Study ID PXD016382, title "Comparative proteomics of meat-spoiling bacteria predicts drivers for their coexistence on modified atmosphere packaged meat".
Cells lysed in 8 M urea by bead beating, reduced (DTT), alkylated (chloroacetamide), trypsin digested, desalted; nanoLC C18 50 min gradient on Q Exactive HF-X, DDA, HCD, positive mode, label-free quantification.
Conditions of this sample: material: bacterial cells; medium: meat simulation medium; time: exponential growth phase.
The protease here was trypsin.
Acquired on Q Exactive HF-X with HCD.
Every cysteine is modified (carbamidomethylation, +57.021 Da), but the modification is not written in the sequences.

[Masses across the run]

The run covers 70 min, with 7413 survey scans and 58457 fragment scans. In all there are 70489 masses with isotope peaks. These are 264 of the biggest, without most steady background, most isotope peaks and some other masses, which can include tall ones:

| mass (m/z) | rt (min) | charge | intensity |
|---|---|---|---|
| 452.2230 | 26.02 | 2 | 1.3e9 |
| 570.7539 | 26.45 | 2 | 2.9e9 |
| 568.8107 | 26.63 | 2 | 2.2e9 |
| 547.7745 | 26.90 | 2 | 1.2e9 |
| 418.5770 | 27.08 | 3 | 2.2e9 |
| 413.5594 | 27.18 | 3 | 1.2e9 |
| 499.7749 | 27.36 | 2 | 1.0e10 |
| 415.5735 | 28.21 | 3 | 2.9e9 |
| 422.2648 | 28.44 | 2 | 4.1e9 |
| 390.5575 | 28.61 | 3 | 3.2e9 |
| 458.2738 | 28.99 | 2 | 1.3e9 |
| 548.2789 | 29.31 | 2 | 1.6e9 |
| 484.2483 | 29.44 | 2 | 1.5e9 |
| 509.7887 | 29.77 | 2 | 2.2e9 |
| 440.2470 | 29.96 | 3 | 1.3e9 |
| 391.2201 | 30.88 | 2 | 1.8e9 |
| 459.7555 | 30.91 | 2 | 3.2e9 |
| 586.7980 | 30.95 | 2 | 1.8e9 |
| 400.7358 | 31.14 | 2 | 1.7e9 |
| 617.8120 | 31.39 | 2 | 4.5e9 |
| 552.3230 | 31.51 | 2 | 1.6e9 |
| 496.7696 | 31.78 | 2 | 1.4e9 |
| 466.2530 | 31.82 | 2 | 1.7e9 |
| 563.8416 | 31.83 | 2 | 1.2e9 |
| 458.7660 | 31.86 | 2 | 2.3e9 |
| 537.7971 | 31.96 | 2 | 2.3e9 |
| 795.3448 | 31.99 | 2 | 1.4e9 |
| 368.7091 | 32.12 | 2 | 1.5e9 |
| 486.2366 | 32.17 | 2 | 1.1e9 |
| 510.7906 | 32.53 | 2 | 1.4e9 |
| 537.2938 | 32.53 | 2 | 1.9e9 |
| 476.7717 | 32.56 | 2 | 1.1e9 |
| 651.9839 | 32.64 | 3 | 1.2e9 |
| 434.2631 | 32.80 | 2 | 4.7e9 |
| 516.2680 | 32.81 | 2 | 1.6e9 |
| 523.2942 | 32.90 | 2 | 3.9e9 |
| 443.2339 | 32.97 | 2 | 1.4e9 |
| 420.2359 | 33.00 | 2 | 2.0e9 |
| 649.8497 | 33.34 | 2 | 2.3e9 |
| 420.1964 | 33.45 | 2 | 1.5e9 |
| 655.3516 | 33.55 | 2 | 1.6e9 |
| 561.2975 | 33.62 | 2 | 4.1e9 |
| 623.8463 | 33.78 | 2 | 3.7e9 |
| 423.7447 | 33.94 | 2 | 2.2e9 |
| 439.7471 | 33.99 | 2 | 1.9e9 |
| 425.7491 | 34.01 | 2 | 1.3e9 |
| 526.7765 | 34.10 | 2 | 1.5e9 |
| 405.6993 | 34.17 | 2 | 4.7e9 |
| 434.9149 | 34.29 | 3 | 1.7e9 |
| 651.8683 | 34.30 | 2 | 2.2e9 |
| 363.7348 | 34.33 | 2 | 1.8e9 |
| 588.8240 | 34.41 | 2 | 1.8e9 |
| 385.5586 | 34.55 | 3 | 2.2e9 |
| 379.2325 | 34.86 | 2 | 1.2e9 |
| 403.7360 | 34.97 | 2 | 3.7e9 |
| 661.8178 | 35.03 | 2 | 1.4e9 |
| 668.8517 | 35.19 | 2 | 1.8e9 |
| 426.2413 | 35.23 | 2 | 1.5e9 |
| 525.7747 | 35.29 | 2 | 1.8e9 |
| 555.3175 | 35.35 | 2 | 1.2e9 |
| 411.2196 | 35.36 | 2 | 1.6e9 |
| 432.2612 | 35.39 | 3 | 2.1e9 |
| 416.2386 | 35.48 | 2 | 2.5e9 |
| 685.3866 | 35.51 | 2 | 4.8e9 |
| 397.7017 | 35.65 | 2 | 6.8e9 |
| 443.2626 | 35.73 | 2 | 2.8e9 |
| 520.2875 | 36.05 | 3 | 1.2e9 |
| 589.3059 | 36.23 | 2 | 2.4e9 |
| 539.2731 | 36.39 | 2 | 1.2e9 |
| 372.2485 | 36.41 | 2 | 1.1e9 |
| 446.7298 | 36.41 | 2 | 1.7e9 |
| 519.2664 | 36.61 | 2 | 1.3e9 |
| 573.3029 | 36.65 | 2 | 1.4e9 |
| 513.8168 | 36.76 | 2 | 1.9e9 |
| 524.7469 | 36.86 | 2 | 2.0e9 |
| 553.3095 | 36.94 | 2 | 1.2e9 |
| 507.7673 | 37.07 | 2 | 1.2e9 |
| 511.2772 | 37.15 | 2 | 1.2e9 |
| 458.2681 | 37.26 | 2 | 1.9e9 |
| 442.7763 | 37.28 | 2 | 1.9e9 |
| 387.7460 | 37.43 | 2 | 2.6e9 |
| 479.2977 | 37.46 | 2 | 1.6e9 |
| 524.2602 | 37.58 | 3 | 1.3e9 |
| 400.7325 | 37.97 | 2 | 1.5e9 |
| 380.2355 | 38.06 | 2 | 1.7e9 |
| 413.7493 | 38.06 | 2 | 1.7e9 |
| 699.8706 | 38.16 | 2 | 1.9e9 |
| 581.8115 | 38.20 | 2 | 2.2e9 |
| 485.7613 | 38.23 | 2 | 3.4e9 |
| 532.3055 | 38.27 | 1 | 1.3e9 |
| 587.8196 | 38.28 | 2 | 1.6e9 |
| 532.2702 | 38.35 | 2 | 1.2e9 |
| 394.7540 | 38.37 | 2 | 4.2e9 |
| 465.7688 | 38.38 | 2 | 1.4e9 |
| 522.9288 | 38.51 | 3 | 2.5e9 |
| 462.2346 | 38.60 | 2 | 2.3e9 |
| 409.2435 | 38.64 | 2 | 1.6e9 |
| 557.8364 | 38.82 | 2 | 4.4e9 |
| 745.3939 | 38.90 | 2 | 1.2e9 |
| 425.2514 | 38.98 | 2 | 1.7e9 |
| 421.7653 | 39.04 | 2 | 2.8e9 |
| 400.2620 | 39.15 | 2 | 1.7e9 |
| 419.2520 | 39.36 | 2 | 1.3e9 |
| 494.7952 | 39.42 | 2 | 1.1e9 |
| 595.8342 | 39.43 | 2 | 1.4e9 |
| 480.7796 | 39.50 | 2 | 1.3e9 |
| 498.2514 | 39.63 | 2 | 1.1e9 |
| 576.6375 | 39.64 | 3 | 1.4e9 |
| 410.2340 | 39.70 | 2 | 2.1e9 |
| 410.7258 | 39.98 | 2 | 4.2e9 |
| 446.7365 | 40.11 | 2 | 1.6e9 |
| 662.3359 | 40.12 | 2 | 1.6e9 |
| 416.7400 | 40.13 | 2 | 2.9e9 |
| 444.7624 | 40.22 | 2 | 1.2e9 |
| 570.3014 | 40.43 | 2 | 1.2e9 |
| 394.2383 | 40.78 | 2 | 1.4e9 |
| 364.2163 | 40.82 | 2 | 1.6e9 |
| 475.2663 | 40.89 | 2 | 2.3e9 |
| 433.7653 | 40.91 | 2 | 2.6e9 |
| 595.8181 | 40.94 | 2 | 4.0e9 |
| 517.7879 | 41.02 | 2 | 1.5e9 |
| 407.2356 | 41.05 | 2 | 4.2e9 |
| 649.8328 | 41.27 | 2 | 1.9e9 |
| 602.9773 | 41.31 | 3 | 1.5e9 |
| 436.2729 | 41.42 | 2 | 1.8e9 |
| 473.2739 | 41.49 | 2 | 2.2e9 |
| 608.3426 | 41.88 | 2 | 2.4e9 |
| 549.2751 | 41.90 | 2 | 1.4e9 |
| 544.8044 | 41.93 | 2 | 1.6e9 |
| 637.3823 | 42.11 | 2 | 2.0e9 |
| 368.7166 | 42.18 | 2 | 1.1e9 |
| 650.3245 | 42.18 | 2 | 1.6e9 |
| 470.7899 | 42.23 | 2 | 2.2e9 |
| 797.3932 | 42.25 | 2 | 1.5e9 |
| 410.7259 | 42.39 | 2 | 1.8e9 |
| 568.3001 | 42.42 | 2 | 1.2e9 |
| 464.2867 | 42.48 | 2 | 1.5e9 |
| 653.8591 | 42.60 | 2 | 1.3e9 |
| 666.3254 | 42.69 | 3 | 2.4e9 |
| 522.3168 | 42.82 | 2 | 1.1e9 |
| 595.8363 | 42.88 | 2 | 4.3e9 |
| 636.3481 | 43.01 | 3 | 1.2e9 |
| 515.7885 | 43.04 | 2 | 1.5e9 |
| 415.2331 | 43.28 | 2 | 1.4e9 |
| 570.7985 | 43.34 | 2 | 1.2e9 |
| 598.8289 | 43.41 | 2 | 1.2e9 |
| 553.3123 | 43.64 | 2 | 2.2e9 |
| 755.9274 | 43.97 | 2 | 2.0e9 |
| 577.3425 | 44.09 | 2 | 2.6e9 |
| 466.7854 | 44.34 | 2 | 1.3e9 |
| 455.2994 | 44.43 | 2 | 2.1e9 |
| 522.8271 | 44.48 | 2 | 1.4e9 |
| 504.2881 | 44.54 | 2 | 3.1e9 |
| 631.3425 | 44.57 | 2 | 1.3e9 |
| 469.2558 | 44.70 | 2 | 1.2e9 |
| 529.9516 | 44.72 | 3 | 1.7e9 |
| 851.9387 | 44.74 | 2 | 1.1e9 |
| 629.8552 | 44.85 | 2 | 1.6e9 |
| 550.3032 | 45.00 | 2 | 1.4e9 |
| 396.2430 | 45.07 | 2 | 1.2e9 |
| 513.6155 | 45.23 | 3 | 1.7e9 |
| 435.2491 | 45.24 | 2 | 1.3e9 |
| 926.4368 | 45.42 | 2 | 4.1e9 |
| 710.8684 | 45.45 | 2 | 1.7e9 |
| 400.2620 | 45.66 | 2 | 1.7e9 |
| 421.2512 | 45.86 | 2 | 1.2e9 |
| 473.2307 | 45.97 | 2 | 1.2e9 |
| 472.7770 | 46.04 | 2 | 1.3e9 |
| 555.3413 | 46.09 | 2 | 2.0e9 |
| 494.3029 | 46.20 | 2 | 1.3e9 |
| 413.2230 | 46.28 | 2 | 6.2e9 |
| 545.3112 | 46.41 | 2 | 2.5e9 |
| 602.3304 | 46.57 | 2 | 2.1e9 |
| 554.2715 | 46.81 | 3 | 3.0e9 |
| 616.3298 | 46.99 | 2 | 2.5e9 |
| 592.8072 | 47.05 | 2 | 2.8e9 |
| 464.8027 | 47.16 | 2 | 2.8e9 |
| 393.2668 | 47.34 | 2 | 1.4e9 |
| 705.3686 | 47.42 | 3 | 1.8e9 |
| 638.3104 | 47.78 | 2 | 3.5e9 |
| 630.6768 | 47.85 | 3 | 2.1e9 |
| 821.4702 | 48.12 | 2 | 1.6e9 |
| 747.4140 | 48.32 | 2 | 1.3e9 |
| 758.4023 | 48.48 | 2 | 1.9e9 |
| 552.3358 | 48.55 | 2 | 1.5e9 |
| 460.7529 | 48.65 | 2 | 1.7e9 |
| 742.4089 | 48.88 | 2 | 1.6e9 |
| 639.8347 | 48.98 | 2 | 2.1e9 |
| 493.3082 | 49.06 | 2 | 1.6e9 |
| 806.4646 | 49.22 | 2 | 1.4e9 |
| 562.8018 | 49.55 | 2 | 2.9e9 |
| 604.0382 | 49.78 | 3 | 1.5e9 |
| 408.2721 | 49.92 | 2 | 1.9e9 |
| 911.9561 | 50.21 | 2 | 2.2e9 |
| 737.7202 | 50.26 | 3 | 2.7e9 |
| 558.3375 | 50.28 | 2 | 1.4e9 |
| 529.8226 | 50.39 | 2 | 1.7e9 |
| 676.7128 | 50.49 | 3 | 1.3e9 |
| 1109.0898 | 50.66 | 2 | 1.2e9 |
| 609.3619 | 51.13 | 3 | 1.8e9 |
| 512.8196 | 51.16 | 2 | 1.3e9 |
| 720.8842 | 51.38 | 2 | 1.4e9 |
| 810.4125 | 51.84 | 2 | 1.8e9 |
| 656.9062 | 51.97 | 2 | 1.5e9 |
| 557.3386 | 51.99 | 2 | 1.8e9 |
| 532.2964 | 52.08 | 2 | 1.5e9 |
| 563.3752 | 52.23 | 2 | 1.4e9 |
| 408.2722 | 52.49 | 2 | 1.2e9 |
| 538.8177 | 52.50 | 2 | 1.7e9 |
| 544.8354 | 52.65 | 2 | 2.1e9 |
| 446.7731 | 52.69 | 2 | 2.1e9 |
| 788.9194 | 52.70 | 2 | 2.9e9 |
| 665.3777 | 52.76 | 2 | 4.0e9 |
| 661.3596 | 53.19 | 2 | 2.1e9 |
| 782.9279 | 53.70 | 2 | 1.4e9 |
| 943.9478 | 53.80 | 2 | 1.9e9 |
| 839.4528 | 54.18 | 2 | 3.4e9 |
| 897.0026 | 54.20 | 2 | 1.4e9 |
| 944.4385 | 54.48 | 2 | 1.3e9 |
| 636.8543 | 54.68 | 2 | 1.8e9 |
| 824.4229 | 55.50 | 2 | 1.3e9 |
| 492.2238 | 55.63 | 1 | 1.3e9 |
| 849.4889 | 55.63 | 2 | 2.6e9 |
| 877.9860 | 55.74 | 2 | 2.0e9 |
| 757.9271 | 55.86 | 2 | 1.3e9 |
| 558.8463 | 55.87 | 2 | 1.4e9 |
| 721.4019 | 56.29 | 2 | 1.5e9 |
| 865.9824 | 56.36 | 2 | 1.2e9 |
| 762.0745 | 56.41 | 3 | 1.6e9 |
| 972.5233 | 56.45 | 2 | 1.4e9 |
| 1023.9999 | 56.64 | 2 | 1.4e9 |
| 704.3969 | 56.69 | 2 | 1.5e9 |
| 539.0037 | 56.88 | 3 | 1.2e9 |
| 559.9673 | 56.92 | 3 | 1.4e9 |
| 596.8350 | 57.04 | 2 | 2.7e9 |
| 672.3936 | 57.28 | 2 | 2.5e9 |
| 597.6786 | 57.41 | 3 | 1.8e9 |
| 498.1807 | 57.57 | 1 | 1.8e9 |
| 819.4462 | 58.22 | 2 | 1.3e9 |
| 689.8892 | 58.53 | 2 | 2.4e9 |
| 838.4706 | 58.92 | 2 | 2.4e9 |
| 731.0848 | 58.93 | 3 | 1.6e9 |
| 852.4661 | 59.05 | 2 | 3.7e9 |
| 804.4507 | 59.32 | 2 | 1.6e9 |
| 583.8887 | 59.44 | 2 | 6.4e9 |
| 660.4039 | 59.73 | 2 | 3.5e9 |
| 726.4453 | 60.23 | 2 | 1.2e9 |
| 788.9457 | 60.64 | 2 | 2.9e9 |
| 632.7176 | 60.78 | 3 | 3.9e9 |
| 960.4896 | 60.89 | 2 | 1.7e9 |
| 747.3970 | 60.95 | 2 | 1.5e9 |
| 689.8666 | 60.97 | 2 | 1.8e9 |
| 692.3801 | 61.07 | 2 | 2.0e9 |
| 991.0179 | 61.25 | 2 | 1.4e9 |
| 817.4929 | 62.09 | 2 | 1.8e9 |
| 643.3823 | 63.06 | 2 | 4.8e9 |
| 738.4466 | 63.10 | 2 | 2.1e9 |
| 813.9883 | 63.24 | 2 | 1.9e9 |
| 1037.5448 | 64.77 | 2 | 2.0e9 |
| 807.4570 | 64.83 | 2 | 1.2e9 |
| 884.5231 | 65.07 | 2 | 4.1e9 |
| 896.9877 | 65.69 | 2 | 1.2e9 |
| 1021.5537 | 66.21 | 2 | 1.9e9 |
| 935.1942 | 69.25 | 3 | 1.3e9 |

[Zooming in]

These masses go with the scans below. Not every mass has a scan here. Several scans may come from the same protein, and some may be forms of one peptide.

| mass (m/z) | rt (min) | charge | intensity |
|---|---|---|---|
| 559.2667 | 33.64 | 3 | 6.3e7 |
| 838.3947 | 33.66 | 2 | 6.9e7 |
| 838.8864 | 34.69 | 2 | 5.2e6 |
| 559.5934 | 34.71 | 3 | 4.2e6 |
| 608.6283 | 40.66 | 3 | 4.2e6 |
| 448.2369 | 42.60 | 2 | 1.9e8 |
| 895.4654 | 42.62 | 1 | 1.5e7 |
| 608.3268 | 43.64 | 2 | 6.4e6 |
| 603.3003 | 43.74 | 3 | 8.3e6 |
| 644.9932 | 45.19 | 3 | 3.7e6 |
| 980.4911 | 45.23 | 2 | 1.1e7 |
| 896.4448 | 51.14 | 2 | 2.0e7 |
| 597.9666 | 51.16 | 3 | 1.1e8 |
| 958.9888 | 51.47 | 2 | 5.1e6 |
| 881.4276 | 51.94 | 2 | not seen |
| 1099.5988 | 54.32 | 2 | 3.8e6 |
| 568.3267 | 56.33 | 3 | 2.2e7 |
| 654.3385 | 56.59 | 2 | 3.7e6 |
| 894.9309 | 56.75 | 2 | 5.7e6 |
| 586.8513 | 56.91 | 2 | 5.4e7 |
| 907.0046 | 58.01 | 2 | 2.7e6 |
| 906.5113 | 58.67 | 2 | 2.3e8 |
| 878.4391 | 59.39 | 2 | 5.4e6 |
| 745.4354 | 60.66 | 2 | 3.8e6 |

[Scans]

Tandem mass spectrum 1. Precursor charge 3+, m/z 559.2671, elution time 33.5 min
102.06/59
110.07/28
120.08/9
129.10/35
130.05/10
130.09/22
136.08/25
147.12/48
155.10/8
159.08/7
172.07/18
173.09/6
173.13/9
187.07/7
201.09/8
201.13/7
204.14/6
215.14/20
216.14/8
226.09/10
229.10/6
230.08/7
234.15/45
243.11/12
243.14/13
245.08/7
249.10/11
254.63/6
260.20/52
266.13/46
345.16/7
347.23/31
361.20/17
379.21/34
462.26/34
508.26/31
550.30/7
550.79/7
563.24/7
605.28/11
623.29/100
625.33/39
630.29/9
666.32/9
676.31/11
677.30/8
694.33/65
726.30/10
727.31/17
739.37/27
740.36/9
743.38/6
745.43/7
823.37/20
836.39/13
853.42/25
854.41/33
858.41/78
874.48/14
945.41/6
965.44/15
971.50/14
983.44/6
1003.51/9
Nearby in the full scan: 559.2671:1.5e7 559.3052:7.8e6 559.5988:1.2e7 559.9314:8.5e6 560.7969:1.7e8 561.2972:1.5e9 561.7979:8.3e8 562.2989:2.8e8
Sequence: HQLEDAENNYDLSK (0.99)
Protein: Chaperone protein ClpB (clpB, A0A1D2LWE4)
Marked peaks:
mz,ion
147.12,y1
234.15,y2
347.23,y3
462.26,y4
625.33,y5
739.37,y6
853.42,y7
266.13,b2
379.21,b3
508.26,b4
254.63,b4^2+
623.29,b5
694.33,b6
823.37,b7
129.10,y1-18
130.09,y1-17
216.14,y2-18
836.39,y7-17
965.44,y8-17
249.10,b2-17
361.20,b3-18
605.28,b5-18
676.31,b6-18
677.30,b6-17
159.08,DA-28 internal
173.09,AE-28 internal
173.13,LS-28 internal
187.07,DA internal
201.09,AE internal
201.13,LS internal
215.14,LE-28 internal
229.10,NN internal
243.14,LE internal
245.08,ED internal
102.06,imm. E
110.07,imm. H
136.08,imm. Y

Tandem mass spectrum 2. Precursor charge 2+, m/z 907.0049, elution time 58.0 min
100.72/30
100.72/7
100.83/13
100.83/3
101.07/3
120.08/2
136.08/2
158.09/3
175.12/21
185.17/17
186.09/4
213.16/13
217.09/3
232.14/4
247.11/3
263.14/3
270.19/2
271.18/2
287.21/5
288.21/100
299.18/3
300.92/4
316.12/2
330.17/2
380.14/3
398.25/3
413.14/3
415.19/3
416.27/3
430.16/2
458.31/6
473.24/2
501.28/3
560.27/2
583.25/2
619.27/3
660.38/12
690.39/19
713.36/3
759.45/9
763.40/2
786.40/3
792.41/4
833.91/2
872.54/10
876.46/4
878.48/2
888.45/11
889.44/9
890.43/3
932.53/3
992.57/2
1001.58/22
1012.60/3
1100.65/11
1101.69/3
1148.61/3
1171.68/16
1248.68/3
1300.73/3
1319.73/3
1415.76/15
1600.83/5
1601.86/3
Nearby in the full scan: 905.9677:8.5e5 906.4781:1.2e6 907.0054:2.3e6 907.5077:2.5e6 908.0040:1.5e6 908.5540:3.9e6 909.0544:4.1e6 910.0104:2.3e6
Sequence: VIGQN[Deamidated]EAVELVSDAVIR (0.99)
Protein: Chaperone protein ClpB (clpB, A0A1D2LWE4)
Marked peaks:
mz,ion
175.12,y1
288.21,y2
458.31,y4
660.38,y6
759.45,y7
872.54,y8
1001.58,y9
1100.65,y10
1171.68,y11
1300.73,y12
1415.76,y13
1600.83,y15
213.16,b2
270.19,b3
398.25,b4
713.36,b7
158.09,y1-17
271.18,y2-17
763.40,y14-18^2+
792.41,y15-17^2+
185.17,a2
186.09,GQ internal
299.18,IGQ internal
316.12,N[Deamidated]EA internal
415.19,N[Deamidated]EAV internal
430.16,GQN[Deamidated]E internal
101.07,imm. Q

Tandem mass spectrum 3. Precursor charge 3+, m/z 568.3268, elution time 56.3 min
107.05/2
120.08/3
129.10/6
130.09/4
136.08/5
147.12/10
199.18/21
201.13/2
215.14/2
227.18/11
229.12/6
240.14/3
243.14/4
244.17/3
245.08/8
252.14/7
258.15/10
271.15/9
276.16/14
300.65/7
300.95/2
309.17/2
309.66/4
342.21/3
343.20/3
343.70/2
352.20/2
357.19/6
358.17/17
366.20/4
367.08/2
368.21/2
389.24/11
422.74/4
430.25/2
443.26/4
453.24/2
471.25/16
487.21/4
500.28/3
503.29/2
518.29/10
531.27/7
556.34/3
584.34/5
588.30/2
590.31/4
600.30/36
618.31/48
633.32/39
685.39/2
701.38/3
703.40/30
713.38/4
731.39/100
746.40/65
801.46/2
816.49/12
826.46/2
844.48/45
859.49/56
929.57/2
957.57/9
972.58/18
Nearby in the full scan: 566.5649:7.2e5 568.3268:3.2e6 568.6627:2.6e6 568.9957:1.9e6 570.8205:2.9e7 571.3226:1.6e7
Sequence: RNPYSIILLDEIEK (0.99)
Protein: Chaperone protein ClpB (clpB, A0A1D2LWE4)
Marked peaks:
mz,ion
147.12,y1
276.16,y2
389.24,y3
518.29,y4
633.32,y5
746.40,y6
859.49,y7
430.25,y7^2+
972.58,y8
271.15,b2
368.21,b3
531.27,b4
618.31,b5
309.66,b5^2+
731.39,b6
366.20,b6^2+
844.48,b7
422.74,b7^2+
957.57,b8
129.10,y1-18
130.09,y1-17
258.15,y2-18
500.28,y4-18
600.30,b5-18
300.65,b5-18^2+
713.38,b6-18
357.19,b6-18^2+
826.46,b7-18
584.34,b10-18^2+
590.31,a5
703.40,a6
816.49,a7
929.57,a8
199.18,II-28 internal
201.13,SI internal
215.14,EI-28 internal
227.18,II internal
229.12,LD internal
243.14,EI internal
245.08,DE internal
342.21,LLD internal
358.17,LDE internal
471.25,LLDE internal
487.21,DEIE internal
136.08,imm. Y

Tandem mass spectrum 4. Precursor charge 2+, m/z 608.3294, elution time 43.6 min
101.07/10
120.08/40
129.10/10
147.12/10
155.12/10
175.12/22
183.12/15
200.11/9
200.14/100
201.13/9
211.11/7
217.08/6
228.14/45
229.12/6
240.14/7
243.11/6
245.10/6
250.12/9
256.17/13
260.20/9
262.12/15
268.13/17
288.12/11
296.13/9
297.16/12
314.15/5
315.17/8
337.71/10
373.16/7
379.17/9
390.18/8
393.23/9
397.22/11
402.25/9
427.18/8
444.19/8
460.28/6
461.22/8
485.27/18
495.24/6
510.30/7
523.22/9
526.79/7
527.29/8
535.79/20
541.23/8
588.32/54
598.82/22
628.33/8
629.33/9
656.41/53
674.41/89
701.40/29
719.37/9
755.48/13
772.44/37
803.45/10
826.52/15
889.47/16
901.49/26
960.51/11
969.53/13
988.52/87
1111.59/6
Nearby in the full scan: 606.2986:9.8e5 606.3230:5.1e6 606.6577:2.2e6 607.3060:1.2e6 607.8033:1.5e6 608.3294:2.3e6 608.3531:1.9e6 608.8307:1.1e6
Sequence: NLSEALGEVQR (0.99)
Protein: Malonate-semialdehyde dehydrogenase (mmsA, A0A1D2LHN9)
Marked peaks:
mz,ion
175.12,y1
402.25,y3
588.32,y5
701.40,y6
772.44,y7
901.49,y8
988.52,y9
228.14,b2
315.17,b3
211.11,b2-17
297.16,b3-18
200.14,a2
183.12,LS-18 internal
201.13,LS internal
229.12,EV internal
288.12,SEA internal
101.07,imm. Q
Probable second peptide in the scan: FNQAVPVAEIK (2+, m/z 608.35): y1 147.12, y2 260.20, b2 262.12, b3 390.18, y4 460.28, b4 461.22, y6 656.41, y7 755.48, y8 826.52

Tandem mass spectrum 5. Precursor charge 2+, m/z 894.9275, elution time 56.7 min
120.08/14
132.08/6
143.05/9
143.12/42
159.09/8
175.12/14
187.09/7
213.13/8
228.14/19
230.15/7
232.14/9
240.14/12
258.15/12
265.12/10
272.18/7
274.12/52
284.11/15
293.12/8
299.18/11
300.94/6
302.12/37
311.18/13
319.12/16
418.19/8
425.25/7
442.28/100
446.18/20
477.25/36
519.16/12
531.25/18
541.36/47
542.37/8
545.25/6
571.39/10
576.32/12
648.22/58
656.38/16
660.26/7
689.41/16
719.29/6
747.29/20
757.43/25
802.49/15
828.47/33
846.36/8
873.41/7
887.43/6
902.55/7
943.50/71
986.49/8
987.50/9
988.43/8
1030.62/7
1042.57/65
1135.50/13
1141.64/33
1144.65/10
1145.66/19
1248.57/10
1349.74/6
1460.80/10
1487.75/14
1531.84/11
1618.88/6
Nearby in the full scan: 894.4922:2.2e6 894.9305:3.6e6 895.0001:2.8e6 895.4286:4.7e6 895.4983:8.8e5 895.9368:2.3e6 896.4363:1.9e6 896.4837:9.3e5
Sequence: [Carbamyl]-ALANQLFDSEDHMVR (0.35)
Protein: Chaperone protein ClpB (clpB, A0A1D2LWE4), if the peptide is right
Marked peaks:
mz,ion
175.12,y1
873.41,y7
988.43,y8
1135.50,y9
228.14,b2
299.18,b3
120.08,imm. F

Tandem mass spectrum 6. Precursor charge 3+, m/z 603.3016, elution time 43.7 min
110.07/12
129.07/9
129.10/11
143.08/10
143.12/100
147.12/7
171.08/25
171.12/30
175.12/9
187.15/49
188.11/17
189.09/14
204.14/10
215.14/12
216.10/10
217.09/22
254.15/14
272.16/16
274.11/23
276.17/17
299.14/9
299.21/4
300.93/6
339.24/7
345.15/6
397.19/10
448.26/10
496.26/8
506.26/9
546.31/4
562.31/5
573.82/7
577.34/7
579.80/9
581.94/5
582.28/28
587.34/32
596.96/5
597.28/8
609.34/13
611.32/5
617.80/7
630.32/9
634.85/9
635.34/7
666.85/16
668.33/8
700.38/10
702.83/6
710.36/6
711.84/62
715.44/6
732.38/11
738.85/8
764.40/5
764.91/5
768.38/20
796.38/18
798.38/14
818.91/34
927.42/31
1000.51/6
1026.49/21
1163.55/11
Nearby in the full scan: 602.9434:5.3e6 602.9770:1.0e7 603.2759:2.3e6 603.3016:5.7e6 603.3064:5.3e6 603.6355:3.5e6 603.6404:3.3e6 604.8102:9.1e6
Sequence: TDGAMDAGNM[Oxidation]LKPMLAR (0.90)
Protein: Chaperone protein ClpB (clpB, A0A1D2LWE4)
Marked peaks:
mz,ion
175.12,y1
587.34,y5
715.44,y6
573.82,y10^2+
609.34,y11^2+
666.85,y12^2+
732.38,y13^2+
217.09,b2
274.11,b3
345.15,b4
634.85,y12-64^2+
700.38,y13-64^2+
189.09,a2
Probable second peptide in the scan: GITISTAHVEYETETR (3+, m/z 602.98): b2 171.12, b3 272.16, y2 276.17, y4 506.26, y6 798.38, y7 927.42, y8 1026.49, y9 1163.55

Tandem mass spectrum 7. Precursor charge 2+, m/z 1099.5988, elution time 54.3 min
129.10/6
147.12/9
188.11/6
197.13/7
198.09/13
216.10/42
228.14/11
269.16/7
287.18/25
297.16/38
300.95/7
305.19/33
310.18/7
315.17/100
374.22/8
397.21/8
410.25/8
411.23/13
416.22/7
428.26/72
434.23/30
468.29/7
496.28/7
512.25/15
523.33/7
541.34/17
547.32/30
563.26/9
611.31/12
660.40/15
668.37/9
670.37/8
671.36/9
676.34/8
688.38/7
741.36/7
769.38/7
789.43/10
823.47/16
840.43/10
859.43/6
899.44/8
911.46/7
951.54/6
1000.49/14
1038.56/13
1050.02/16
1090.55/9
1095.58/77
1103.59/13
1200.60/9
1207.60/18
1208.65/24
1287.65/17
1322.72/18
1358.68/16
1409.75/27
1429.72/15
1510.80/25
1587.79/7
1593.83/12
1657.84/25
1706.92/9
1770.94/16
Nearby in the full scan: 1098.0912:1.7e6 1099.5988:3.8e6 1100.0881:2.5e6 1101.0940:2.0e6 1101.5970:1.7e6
Sequence: NTVIIM[Oxidation]TSNIGSQYLLEGTK (0.90)
Protein: Chaperone protein ClpB (clpB, A0A1D2LWE4)
Marked peaks:
mz,ion
147.12,y1
305.19,y3
434.23,y4
547.32,y5
660.40,y6
823.47,y7
951.54,y8
1038.56,y9
1095.58,y10
1322.72,y12
1409.75,y13
1510.80,y14
1657.84,y15
1770.94,y16
216.10,b2
315.17,b3
428.26,b4
541.34,b5
688.38,b6
789.43,b7
1103.59,b10
129.10,y1-18
416.22,y4-18
1593.83,y15-64
1706.92,y16-64
198.09,b2-18
297.16,b3-18
410.25,b4-18
411.23,b4-17
523.33,b5-18
670.37,b6-18
671.36,b6-17
1358.68,b13-17
188.11,a2
287.18,a3
228.14,NI internal
374.22,IIM[Oxidation] internal
Probable second peptide in the scan: VPEGLDSAAASSITCAGVTTYK (2+, m/z 1099.54): b2 197.13, y2 310.18, b5 496.28, b6 611.31, y6 668.37, b8 769.38, b9 840.43, y8 899.44, b10 911.46, y9 1000.49, y12 1287.65, y14 1429.72, y16 1587.79

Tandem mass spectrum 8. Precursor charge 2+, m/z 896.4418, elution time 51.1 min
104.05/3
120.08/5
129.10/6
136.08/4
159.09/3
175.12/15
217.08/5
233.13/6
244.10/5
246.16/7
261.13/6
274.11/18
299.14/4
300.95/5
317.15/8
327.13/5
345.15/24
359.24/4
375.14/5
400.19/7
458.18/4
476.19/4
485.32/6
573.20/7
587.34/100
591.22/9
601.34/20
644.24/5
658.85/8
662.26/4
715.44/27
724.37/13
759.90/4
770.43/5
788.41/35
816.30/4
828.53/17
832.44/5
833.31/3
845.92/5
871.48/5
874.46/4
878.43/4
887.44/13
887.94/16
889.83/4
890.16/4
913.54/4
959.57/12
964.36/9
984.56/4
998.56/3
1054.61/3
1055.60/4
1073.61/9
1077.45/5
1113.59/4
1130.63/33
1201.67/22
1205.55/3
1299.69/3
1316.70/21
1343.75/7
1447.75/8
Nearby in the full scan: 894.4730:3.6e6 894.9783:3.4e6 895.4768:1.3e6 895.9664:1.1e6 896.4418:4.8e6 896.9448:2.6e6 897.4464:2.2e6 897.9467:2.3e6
Compared with scan 6, the neutral mass is about 16.01 Da lighter. The peaks in common include scan 6's b2, b3, b4, y1, y5 and y6. Moved by the same mass, divided by the ion's charge: that scan's y11^2+ to 601.34, y12^2+ to 658.85, y13^2+ to 724.37.
Sequence: TDGAMDAGNMLKPMLAR (0.99)
Protein: Chaperone protein ClpB (clpB, A0A1D2LWE4)
Marked peaks:
mz,ion
175.12,y1
246.16,y2
359.24,y3
587.34,y5
715.44,y6
828.53,y7
959.57,y8
1073.61,y9
1130.63,y10
1201.67,y11
601.34,y11^2+
1316.70,y12
658.85,y12^2+
1447.75,y13
724.37,y13^2+
759.90,y14^2+
788.41,y15^2+
845.92,y16^2+
217.08,b2
274.11,b3
345.15,b4
476.19,b5
591.22,b6
662.26,b7
964.36,b10
1077.45,b11
1205.55,b12
327.13,b4-18
458.18,b5-18
573.20,b6-18
644.24,b7-18
816.30,b9-17
317.15,a4
887.44,prec-18^2+
887.94,prec-17^2+
244.10,DGA internal
375.14,DGAM internal
104.05,imm. M

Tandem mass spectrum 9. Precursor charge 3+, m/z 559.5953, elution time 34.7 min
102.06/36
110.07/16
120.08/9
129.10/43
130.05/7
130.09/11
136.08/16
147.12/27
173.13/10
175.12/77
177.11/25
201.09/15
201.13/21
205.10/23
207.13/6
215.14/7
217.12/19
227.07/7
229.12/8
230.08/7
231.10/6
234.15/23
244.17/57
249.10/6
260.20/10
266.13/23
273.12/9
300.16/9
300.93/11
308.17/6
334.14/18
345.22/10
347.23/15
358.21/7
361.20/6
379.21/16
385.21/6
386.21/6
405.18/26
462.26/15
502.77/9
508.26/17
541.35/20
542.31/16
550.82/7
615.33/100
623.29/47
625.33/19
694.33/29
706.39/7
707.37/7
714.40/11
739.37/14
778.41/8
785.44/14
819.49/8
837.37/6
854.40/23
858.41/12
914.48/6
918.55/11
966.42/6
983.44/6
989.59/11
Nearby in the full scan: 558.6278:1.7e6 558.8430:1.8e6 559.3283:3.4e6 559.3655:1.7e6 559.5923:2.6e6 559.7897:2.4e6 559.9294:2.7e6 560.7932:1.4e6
Compared with scan 1, the neutral mass is about 0.98 Da heavier. The peaks in common include that scan's b5, b6, y1, y2, y3, y4, y5 and y6. Moved by the same mass: that scan's y7 to 854.40.
Sequence: HQLEDAEN[Deamidated]NYDLSK (0.90); HQLEDAENN[Deamidated]YDLSK (0.05)
The doubt is over which residue is modified.
Protein: Chaperone protein ClpB (clpB, A0A1D2LWE4)
Marked peaks (best match):
mz,ion
147.12,y1
234.15,y2
347.23,y3
462.26,y4
625.33,y5
739.37,y6
854.40,y7
983.44,y8
266.13,b2
379.21,b3
508.26,b4
623.29,b5
694.33,b6
129.10,y1-18
130.09,y1-17
217.12,y2-17
837.37,y7-17
966.42,y8-17
249.10,b2-17
361.20,b3-18
102.06,imm. E
110.07,imm. H
136.08,imm. Y

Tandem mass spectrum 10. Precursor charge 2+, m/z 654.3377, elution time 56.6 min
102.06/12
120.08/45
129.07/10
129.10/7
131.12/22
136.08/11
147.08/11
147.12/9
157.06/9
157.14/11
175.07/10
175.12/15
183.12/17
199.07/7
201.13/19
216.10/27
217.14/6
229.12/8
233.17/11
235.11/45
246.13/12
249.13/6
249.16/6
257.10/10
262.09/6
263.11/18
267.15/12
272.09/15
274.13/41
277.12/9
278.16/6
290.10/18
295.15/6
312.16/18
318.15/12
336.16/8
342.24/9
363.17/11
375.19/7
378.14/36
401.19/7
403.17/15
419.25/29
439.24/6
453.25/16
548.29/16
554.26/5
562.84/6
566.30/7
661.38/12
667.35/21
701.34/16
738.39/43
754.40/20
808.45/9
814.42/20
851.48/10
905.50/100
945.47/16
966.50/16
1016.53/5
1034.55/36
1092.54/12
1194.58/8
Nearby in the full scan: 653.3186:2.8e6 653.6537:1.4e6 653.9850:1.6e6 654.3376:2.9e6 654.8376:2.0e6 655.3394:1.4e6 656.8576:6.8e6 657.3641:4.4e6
Sequence: ICEPFLEPFR (0.99)
Protein: Factor involved in shape determination and osmotic tolerance (ylmG, A0A1D2LBK7)
Marked peaks:
mz,ion
175.12,y1
419.25,y3
548.29,y4
661.38,y5
808.45,y6
905.50,y7
453.25,y7^2+
1034.55,y8
1194.58,y9
274.13,b2
403.17,b3
1016.53,y8-18
246.13,a2
102.06,imm. E
120.08,imm. F

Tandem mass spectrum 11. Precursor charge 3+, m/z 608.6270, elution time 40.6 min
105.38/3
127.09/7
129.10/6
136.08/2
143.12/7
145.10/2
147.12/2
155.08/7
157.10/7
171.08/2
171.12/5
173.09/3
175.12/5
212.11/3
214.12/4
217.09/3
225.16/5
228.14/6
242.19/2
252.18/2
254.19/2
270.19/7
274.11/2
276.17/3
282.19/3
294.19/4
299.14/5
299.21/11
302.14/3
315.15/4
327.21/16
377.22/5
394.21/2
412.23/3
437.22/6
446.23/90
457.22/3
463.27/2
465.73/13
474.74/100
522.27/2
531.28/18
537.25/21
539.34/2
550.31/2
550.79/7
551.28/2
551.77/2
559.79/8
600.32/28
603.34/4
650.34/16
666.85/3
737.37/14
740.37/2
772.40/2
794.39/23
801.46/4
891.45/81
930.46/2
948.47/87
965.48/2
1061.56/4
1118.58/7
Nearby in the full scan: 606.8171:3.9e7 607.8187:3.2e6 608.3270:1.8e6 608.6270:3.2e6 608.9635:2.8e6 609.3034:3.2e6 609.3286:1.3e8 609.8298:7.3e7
Compared with scan 6, the neutral mass is about 15.98 Da heavier. Recurring here: that scan's b2, b3, y1 and y12^2+. Moved by the same mass, divided by the ion's charge: that scan's y13^2+ to 740.37.
Sequence: TDGAM[Oxidation]DAGNMLKPM[Oxidation]LAR (0.80); TDGAMDAGNM[Oxidation]LKPM[Oxidation]LAR (0.10)
The doubt is over which residue is modified.
Protein: Chaperone protein ClpB (clpB, A0A1D2LWE4)
Marked peaks (best match):
mz,ion
175.12,y1
603.34,y5
666.85,y12^2+
740.37,y13^2+
217.09,b2
274.11,b3
539.34,y5-64
Probable second peptide in the scan: VGIGPGSICTTR (2+, m/z 609.33): b2 157.10, b3 270.19, y2 276.17, b4 327.21, y3 377.22, y4 537.25, y5 650.34, y6 737.37, y7 794.39, y8 891.45, y9 948.47, y10 1061.56, y11 1118.58

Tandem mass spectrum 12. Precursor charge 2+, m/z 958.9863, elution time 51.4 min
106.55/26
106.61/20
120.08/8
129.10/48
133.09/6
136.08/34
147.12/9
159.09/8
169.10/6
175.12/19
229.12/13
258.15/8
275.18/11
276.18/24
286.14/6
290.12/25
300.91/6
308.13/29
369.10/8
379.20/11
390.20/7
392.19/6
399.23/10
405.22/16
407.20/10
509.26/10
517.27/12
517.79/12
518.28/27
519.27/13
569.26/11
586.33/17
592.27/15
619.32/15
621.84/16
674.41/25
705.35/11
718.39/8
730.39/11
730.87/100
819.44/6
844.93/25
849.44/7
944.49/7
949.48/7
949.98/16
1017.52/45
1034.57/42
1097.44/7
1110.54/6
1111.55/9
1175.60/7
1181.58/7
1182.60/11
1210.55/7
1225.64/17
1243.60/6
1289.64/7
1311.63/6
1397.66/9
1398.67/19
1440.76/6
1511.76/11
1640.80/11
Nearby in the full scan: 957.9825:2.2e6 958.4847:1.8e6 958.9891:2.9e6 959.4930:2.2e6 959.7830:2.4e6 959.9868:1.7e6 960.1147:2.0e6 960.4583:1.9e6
Sequence: VEIDSMPNELDEITRR (0.90)
Protein: Chaperone protein ClpB (clpB, A0A1D2LWE4)
Marked peaks:
mz,ion
175.12,y1
674.41,y5
621.84,y10^2+
730.87,y12^2+
844.93,y14^2+
229.12,b2
1225.64,y10-17
949.98,prec-18^2+
569.26,PNELD internal
Probable second peptide in the scan: FKEISEAYEILSDDQK (2+, m/z 957.99): y1 147.12, y2 275.18, b2 276.18, y3 390.20, b3 405.22, y5 592.27, y6 705.35, y9 1110.54, y10 1181.58, y12 1397.66, b14 1640.80

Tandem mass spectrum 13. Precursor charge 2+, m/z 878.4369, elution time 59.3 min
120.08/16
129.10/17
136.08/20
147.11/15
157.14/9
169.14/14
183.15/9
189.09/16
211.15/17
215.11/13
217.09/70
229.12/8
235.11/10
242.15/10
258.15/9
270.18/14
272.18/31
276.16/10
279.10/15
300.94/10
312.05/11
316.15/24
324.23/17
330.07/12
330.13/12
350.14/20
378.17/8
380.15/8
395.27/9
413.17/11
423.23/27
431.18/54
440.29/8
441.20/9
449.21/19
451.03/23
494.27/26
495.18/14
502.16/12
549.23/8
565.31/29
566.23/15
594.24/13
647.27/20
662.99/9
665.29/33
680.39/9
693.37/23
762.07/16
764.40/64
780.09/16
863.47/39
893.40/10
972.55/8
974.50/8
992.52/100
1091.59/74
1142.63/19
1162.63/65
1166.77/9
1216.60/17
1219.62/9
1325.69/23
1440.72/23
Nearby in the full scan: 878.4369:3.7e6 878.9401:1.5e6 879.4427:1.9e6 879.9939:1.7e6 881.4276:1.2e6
Sequence: TDVDYAVEVAQAAFEK (0.99)
Protein: Malonate-semialdehyde dehydrogenase (mmsA, A0A1D2LHN9)
Marked peaks:
mz,ion
147.11,y1
276.16,y2
423.23,y3
494.27,y4
565.31,y5
693.37,y6
764.40,y7
863.47,y8
992.52,y9
1091.59,y10
1162.63,y11
1325.69,y12
1440.72,y13
217.09,b2
316.15,b3
431.18,b4
594.24,b5
665.29,b6
893.40,b8
129.10,y1-18
258.15,y2-18
413.17,b4-18
647.27,b6-18
189.09,a2
215.11,DV internal
229.12,VE internal
235.11,YA internal
279.10,DY internal
330.13,DVD internal
350.14,DYA internal
378.17,VDY internal
449.21,VDYA internal
120.08,imm. F
136.08,imm. Y

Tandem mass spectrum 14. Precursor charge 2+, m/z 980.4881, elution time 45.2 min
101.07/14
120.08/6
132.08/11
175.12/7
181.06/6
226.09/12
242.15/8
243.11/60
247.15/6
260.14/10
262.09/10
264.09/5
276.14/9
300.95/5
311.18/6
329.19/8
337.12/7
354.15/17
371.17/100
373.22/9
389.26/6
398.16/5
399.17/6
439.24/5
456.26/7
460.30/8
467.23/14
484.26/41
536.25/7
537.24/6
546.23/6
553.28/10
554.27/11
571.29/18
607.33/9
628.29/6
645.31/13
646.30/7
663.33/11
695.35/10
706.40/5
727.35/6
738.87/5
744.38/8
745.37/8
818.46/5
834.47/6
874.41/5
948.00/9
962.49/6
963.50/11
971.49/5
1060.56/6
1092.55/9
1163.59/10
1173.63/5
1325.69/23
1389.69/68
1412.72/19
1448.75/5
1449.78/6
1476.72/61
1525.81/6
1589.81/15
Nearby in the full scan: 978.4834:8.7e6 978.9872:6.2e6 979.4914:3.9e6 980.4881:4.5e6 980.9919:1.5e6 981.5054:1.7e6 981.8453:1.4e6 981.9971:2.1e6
Sequence: NQQISPEAEEQVM[Oxidation]ATLR (0.99)
Protein: Chaperone protein ClpB (clpB, A0A1D2LWE4)
Marked peaks:
mz,ion
175.12,y1
460.30,y4
607.33,y5
706.40,y6
834.47,y7
963.50,y8
1092.55,y9
1163.59,y10
1389.69,y12
695.35,y12^2+
1476.72,y13
738.87,y13^2+
1589.81,y14
243.11,b2
371.17,b3
484.26,b4
571.29,b5
1325.69,y12-64
1412.72,y13-64
1525.81,y14-64
226.09,b2-17
354.15,b3-17
467.23,b4-17
553.28,b5-18
554.27,b5-17
456.26,a4
971.49,prec-18^2+
242.15,QI internal
311.18,QIS-18 internal
329.19,QIS internal
101.07,imm. Q

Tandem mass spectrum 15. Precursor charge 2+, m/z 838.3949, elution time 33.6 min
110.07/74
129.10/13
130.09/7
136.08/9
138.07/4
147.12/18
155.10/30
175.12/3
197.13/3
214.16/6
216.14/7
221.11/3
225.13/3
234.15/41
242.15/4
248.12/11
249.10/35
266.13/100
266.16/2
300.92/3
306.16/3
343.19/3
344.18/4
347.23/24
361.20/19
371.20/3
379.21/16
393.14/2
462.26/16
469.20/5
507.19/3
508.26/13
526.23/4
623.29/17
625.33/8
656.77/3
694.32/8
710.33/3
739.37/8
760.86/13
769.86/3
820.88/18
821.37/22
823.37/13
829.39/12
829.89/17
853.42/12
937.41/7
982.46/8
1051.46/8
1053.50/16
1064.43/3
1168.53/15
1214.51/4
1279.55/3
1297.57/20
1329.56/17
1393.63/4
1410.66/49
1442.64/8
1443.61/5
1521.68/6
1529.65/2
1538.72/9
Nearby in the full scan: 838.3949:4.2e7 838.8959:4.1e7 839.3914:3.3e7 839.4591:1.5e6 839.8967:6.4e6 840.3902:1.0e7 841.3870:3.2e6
The same neutral mass as scan 1, at another charge and at about the same time. Recurring here: scan 1's b7, y1, y2, y3, y4, y5, y6 and y7.
Sequence: HQLEDAENNYDLSK (0.99)
Protein: Chaperone protein ClpB (clpB, A0A1D2LWE4)
Marked peaks:
mz,ion
147.12,y1
234.15,y2
347.23,y3
462.26,y4
625.33,y5
739.37,y6
853.42,y7
982.46,y8
1053.50,y9
1168.53,y10
1297.57,y11
1410.66,y12
1538.72,y13
769.86,y13^2+
266.13,b2
379.21,b3
508.26,b4
623.29,b5
694.32,b6
823.37,b7
937.41,b8
1051.46,b9
526.23,b9^2+
1329.56,b11
1442.64,b12
129.10,y1-18
130.09,y1-17
216.14,y2-18
1279.55,y11-18
1393.63,y12-17
1521.68,y13-17
760.86,y13-18^2+
248.12,b2-18
249.10,b2-17
361.20,b3-18
656.77,b11-17^2+
829.39,prec-18^2+
829.89,prec-17^2+
214.16,QL-28 internal
242.15,QL internal
371.20,QLE internal
393.14,NYD internal
507.19,NNYD internal
110.07,imm. H
136.08,imm. Y

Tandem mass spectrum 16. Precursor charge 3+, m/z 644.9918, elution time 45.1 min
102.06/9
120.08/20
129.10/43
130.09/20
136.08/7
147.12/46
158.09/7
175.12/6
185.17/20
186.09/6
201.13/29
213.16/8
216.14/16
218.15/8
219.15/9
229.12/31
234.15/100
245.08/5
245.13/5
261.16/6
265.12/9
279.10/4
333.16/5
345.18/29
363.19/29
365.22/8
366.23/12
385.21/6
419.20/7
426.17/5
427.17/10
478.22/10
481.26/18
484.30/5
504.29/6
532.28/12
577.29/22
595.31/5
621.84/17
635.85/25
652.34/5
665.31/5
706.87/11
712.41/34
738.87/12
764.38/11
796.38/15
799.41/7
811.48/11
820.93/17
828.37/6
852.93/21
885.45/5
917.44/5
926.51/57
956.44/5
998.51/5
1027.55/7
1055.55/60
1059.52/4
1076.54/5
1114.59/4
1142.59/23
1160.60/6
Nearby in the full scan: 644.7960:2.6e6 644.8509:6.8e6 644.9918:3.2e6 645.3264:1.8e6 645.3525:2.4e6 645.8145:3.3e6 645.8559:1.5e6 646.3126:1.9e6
Compared with scan 12, the neutral mass is about 16.00 Da heavier. Shared peaks include that scan's b2, y1 and y10^2+. Moved by the same mass, divided by the ion's charge: that scan's y12^2+ to 738.87, y14^2+ to 852.93.
Sequence: VEIDSM[Oxidation]PNELDEITRR (0.90)
Protein: Chaperone protein ClpB (clpB, A0A1D2LWE4)
Marked peaks:
mz,ion
175.12,y1
621.84,y10^2+
738.87,y12^2+
796.38,y13^2+
852.93,y14^2+
917.44,y15^2+
229.12,b2
158.09,y1-17
706.87,y12-64^2+
764.38,y13-64^2+
820.93,y14-64^2+
885.45,y15-64^2+
201.13,a2
102.06,imm. E

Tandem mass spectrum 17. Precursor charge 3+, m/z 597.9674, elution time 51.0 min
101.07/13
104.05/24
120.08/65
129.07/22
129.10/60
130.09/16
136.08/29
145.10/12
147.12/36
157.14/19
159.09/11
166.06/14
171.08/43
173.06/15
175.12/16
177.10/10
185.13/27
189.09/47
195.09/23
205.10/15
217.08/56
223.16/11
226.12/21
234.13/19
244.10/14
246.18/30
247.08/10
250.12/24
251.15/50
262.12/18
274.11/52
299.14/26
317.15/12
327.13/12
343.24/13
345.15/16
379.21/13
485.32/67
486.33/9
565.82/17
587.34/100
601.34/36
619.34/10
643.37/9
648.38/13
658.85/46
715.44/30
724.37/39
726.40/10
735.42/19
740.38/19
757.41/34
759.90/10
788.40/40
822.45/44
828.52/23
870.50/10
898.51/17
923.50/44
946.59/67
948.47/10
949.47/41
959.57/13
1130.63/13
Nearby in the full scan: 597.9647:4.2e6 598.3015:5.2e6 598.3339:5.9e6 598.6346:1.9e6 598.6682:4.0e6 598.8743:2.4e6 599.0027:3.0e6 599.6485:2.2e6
Same neutral mass as scan 8, in a different charge state and at about the same time. Recurring here: scan 8's y7, y8, y10, y11^2+, y12^2+, y13^2+, y14^2+ and y15^2+.
Sequence: TDGAMDAGNMLKPMLAR (0.99)
Protein: Chaperone protein ClpB (clpB, A0A1D2LWE4)
Marked peaks:
mz,ion
175.12,y1
587.34,y5
715.44,y6
828.52,y7
959.57,y8
1130.63,y10
565.82,y10^2+
601.34,y11^2+
658.85,y12^2+
724.37,y13^2+
759.90,y14^2+
788.40,y15^2+
217.08,b2
274.11,b3
345.15,b4
327.13,b4-18
189.09,a2
317.15,a4
244.10,DGA internal
104.05,imm. M
Probable second peptide in the scan: KTLWNNLTSSYPQLK (3+, m/z 598.34): y1 147.12, b3 343.24, y4 485.32, b5 643.37, y5 648.38, y6 735.42, b6 757.41, y7 822.45, b7 870.50, y8 923.50

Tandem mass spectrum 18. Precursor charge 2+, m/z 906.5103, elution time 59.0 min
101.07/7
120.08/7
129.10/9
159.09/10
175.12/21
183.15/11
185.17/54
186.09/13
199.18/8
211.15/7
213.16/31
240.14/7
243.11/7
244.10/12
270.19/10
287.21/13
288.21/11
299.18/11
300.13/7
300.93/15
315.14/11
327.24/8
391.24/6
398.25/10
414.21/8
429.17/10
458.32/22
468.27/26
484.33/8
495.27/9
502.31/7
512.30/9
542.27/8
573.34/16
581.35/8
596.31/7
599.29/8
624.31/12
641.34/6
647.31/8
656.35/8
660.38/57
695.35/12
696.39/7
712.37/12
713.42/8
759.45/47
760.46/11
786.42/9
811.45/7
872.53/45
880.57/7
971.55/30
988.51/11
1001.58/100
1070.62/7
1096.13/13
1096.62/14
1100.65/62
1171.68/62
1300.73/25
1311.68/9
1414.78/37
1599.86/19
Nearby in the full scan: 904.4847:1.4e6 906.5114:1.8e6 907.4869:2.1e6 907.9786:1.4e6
Against scan 2, the neutral mass is about 0.99 Da lighter. Recurring here: scan 2's y4, y6, y7, y8, y9, y10, y11 and y12. Moved by the same mass: that scan's b7 to 712.37, y13 to 1414.78, y15 to 1599.86.
Sequence: VIGQNEAVELVSDAVIR (0.99)
Protein: Chaperone protein ClpB (clpB, A0A1D2LWE4)
Marked peaks:
mz,ion
175.12,y1
288.21,y2
458.32,y4
573.34,y5
660.38,y6
759.45,y7
872.53,y8
1001.58,y9
1100.65,y10
1171.68,y11
1300.73,y12
1414.78,y13
1599.86,y15
213.16,b2
270.19,b3
398.25,b4
641.34,b6
712.37,b7
811.45,b8
495.27,b5-17
624.31,b6-17
695.35,b7-17
185.17,a2
186.09,GQ internal
243.11,QN internal
244.10,NE internal
299.18,IGQ internal
300.13,GQN internal
315.14,NEA internal
414.21,NEAV internal
101.07,imm. Q

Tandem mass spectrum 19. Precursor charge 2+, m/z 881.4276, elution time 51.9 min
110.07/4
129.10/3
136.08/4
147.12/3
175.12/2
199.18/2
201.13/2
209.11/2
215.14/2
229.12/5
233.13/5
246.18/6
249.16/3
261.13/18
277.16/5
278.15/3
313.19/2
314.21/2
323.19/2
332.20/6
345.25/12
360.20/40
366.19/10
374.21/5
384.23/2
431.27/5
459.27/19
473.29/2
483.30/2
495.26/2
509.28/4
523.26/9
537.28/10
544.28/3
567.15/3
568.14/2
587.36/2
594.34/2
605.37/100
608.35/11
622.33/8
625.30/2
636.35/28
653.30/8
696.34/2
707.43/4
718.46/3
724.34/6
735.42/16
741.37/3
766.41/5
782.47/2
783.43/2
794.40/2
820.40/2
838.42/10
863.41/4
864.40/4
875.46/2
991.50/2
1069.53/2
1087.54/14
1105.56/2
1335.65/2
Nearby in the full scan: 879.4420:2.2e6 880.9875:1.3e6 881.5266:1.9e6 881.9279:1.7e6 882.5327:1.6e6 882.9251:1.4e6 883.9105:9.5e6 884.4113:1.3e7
Sequence: VEIDSMPN[Deamidated]ELDEITR (0.60)
Protein: Chaperone protein ClpB (clpB, A0A1D2LWE4), if the peptide is right
Marked peaks:
mz,ion
175.12,y1
875.46,y7
1087.54,y9
229.12,b2
1069.53,y9-18
201.13,a2
314.21,a3

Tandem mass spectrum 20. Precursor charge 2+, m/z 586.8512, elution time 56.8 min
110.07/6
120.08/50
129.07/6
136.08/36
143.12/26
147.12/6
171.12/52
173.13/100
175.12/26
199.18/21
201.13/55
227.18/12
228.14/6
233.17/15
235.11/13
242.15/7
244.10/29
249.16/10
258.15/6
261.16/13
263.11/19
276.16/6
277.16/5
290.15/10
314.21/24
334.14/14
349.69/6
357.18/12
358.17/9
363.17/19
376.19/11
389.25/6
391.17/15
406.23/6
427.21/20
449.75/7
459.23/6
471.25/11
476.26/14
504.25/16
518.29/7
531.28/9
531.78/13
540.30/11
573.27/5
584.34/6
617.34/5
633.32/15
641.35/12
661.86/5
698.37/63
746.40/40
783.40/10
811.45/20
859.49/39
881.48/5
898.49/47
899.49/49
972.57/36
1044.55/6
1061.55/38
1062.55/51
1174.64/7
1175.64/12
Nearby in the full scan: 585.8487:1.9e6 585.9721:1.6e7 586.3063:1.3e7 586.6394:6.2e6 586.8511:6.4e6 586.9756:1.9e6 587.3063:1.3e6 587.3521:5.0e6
Against scan 3, the neutral mass is about 530.27 Da lighter. The peaks in common include scan 3's y1, y2, y3, y4, y5, y6, y7 and y8. Shifted by that mass: that scan's b6 to 201.13 (b2 here), b7 to 314.21 (b3 here).
Sequence: SIILLDEIEK (0.99)
Protein: Chaperone protein ClpB (clpB, A0A1D2LWE4)
Marked peaks:
mz,ion
147.12,y1
276.16,y2
389.25,y3
518.29,y4
633.32,y5
746.40,y6
859.49,y7
972.57,y8
201.13,b2
314.21,b3
258.15,y2-18
173.13,a2
358.17,LDE internal
471.25,LLDE internal

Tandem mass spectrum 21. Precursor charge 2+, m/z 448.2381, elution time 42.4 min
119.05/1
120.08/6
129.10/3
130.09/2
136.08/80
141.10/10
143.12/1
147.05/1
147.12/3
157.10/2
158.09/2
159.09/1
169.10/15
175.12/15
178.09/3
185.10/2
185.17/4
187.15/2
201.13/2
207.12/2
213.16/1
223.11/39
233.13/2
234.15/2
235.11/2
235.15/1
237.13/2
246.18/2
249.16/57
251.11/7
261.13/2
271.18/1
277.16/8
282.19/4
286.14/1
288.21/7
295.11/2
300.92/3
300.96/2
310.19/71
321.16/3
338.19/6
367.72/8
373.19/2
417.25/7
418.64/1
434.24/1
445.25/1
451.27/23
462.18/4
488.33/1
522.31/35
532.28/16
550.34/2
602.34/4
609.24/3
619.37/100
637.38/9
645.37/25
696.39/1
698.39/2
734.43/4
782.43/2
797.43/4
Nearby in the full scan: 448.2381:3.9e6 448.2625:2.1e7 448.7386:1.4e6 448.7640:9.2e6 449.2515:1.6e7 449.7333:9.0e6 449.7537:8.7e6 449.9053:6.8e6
Sequence: SYIDELR (0.99)
Protein: Chaperone protein ClpB (clpB, A0A1D2LWE4)
Marked peaks:
mz,ion
175.12,y1
288.21,y2
417.25,y3
532.28,y4
645.37,y5
251.11,b2
158.09,y1-17
271.18,y2-17
223.11,a2
136.08,imm. Y

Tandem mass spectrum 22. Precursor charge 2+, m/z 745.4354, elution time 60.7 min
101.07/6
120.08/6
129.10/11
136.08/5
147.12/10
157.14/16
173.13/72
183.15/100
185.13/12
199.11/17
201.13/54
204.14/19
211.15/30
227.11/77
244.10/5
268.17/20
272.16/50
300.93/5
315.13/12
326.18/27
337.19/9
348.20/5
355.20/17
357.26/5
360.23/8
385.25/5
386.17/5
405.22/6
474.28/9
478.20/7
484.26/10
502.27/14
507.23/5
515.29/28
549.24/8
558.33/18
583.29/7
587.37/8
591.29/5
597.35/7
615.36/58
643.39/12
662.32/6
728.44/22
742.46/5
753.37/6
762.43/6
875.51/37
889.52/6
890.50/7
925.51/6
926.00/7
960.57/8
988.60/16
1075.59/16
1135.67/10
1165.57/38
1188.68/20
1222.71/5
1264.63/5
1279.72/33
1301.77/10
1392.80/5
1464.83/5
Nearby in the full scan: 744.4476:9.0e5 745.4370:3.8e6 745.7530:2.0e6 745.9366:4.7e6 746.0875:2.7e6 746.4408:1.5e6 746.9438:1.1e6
Sequence: PIGSFIFLGPTGVGK (0.50); PLGSFLFLGPTGVGK (0.50)
Mass alone cannot separate the I and L versions.
Protein: Chaperone protein ClpB (clpB, A0A1D2LWE4)
Marked peaks (best match):
mz,ion
147.12,y1
204.14,y2
360.23,y4
558.33,y6
728.44,y8
988.60,y10
1135.67,y11
1222.71,y12
1279.72,y13
1392.80,y14
211.15,b2
268.17,b3
355.20,b4
502.27,b5
615.36,b6
762.43,b7
875.51,b8
129.10,y1-18
337.19,b4-18
484.26,b5-18
597.35,b6-18
183.15,a2
474.28,a5
587.37,a6
199.11,PT internal
348.20,SFI internal
405.22,IGSF internal
120.08,imm. F

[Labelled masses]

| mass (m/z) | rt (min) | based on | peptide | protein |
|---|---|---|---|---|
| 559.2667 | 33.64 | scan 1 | HQLEDAENNYDLSK | clpB |
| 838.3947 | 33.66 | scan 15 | HQLEDAENNYDLSK | clpB |
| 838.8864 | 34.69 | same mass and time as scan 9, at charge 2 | HQLEDAEN[Deamidated]NYDLSK (site uncertain) | clpB |
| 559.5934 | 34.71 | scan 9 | HQLEDAEN[Deamidated]NYDLSK (site uncertain) | clpB |
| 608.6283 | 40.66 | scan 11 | TDGAM[Oxidation]DAGNMLKPM[Oxidation]LAR (site uncertain) | clpB |
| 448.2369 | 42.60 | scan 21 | SYIDELR | clpB |
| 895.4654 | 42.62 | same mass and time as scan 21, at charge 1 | SYIDELR | clpB |
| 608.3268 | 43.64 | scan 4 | NLSEALGEVQR | mmsA |
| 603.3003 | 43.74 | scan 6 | TDGAMDAGNM[Oxidation]LKPMLAR | clpB |
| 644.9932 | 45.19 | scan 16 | VEIDSM[Oxidation]PNELDEITRR | clpB |
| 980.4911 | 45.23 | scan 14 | NQQISPEAEEQVM[Oxidation]ATLR | clpB |
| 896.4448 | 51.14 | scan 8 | TDGAMDAGNMLKPMLAR | clpB |
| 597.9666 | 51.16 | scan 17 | TDGAMDAGNMLKPMLAR | clpB |
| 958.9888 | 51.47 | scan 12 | VEIDSMPNELDEITRR | clpB |
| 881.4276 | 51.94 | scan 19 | VEIDSMPN[Deamidated]ELDEITR (uncertain) | clpB, if the peptide is right |
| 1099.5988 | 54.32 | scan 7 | NTVIIM[Oxidation]TSNIGSQYLLEGTK | clpB |
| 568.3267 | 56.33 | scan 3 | RNPYSIILLDEIEK | clpB |
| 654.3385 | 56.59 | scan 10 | ICEPFLEPFR | ylmG |
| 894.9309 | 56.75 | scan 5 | [Carbamyl]-ALANQLFDSEDHMVR (only a guess) | clpB, if the peptide is right |
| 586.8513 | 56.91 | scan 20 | SIILLDEIEK | clpB |
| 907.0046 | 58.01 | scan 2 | VIGQN[Deamidated]EAVELVSDAVIR | clpB |
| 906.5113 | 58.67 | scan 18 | VIGQNEAVELVSDAVIR | clpB |
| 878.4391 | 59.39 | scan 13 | TDVDYAVEVAQAAFEK | mmsA |
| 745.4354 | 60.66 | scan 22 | PIGSFIFLGPTGVGK (I or L uncertain) | clpB |

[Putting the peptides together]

- Scans 1, 2, 3, 6, 7, 8, 9, 11, 12, 14, 15, 16, 17, 18, 20, 21 and 22: 10 peptides of Chaperone protein ClpB (clpB, A0A1D2LWE4). These scans cover residues 288-304, 402-417, 476-496, 572-588, 599-613, 670-683 and 713-749 of its 862 residues. Scans 5 and 19 may belong here too.
- Scans 4 and 13: 2 peptides of Malonate-semialdehyde dehydrogenase (mmsA, A0A1D2LHN9). These scans cover residues 44-59 and 97-107 of its 486 residues.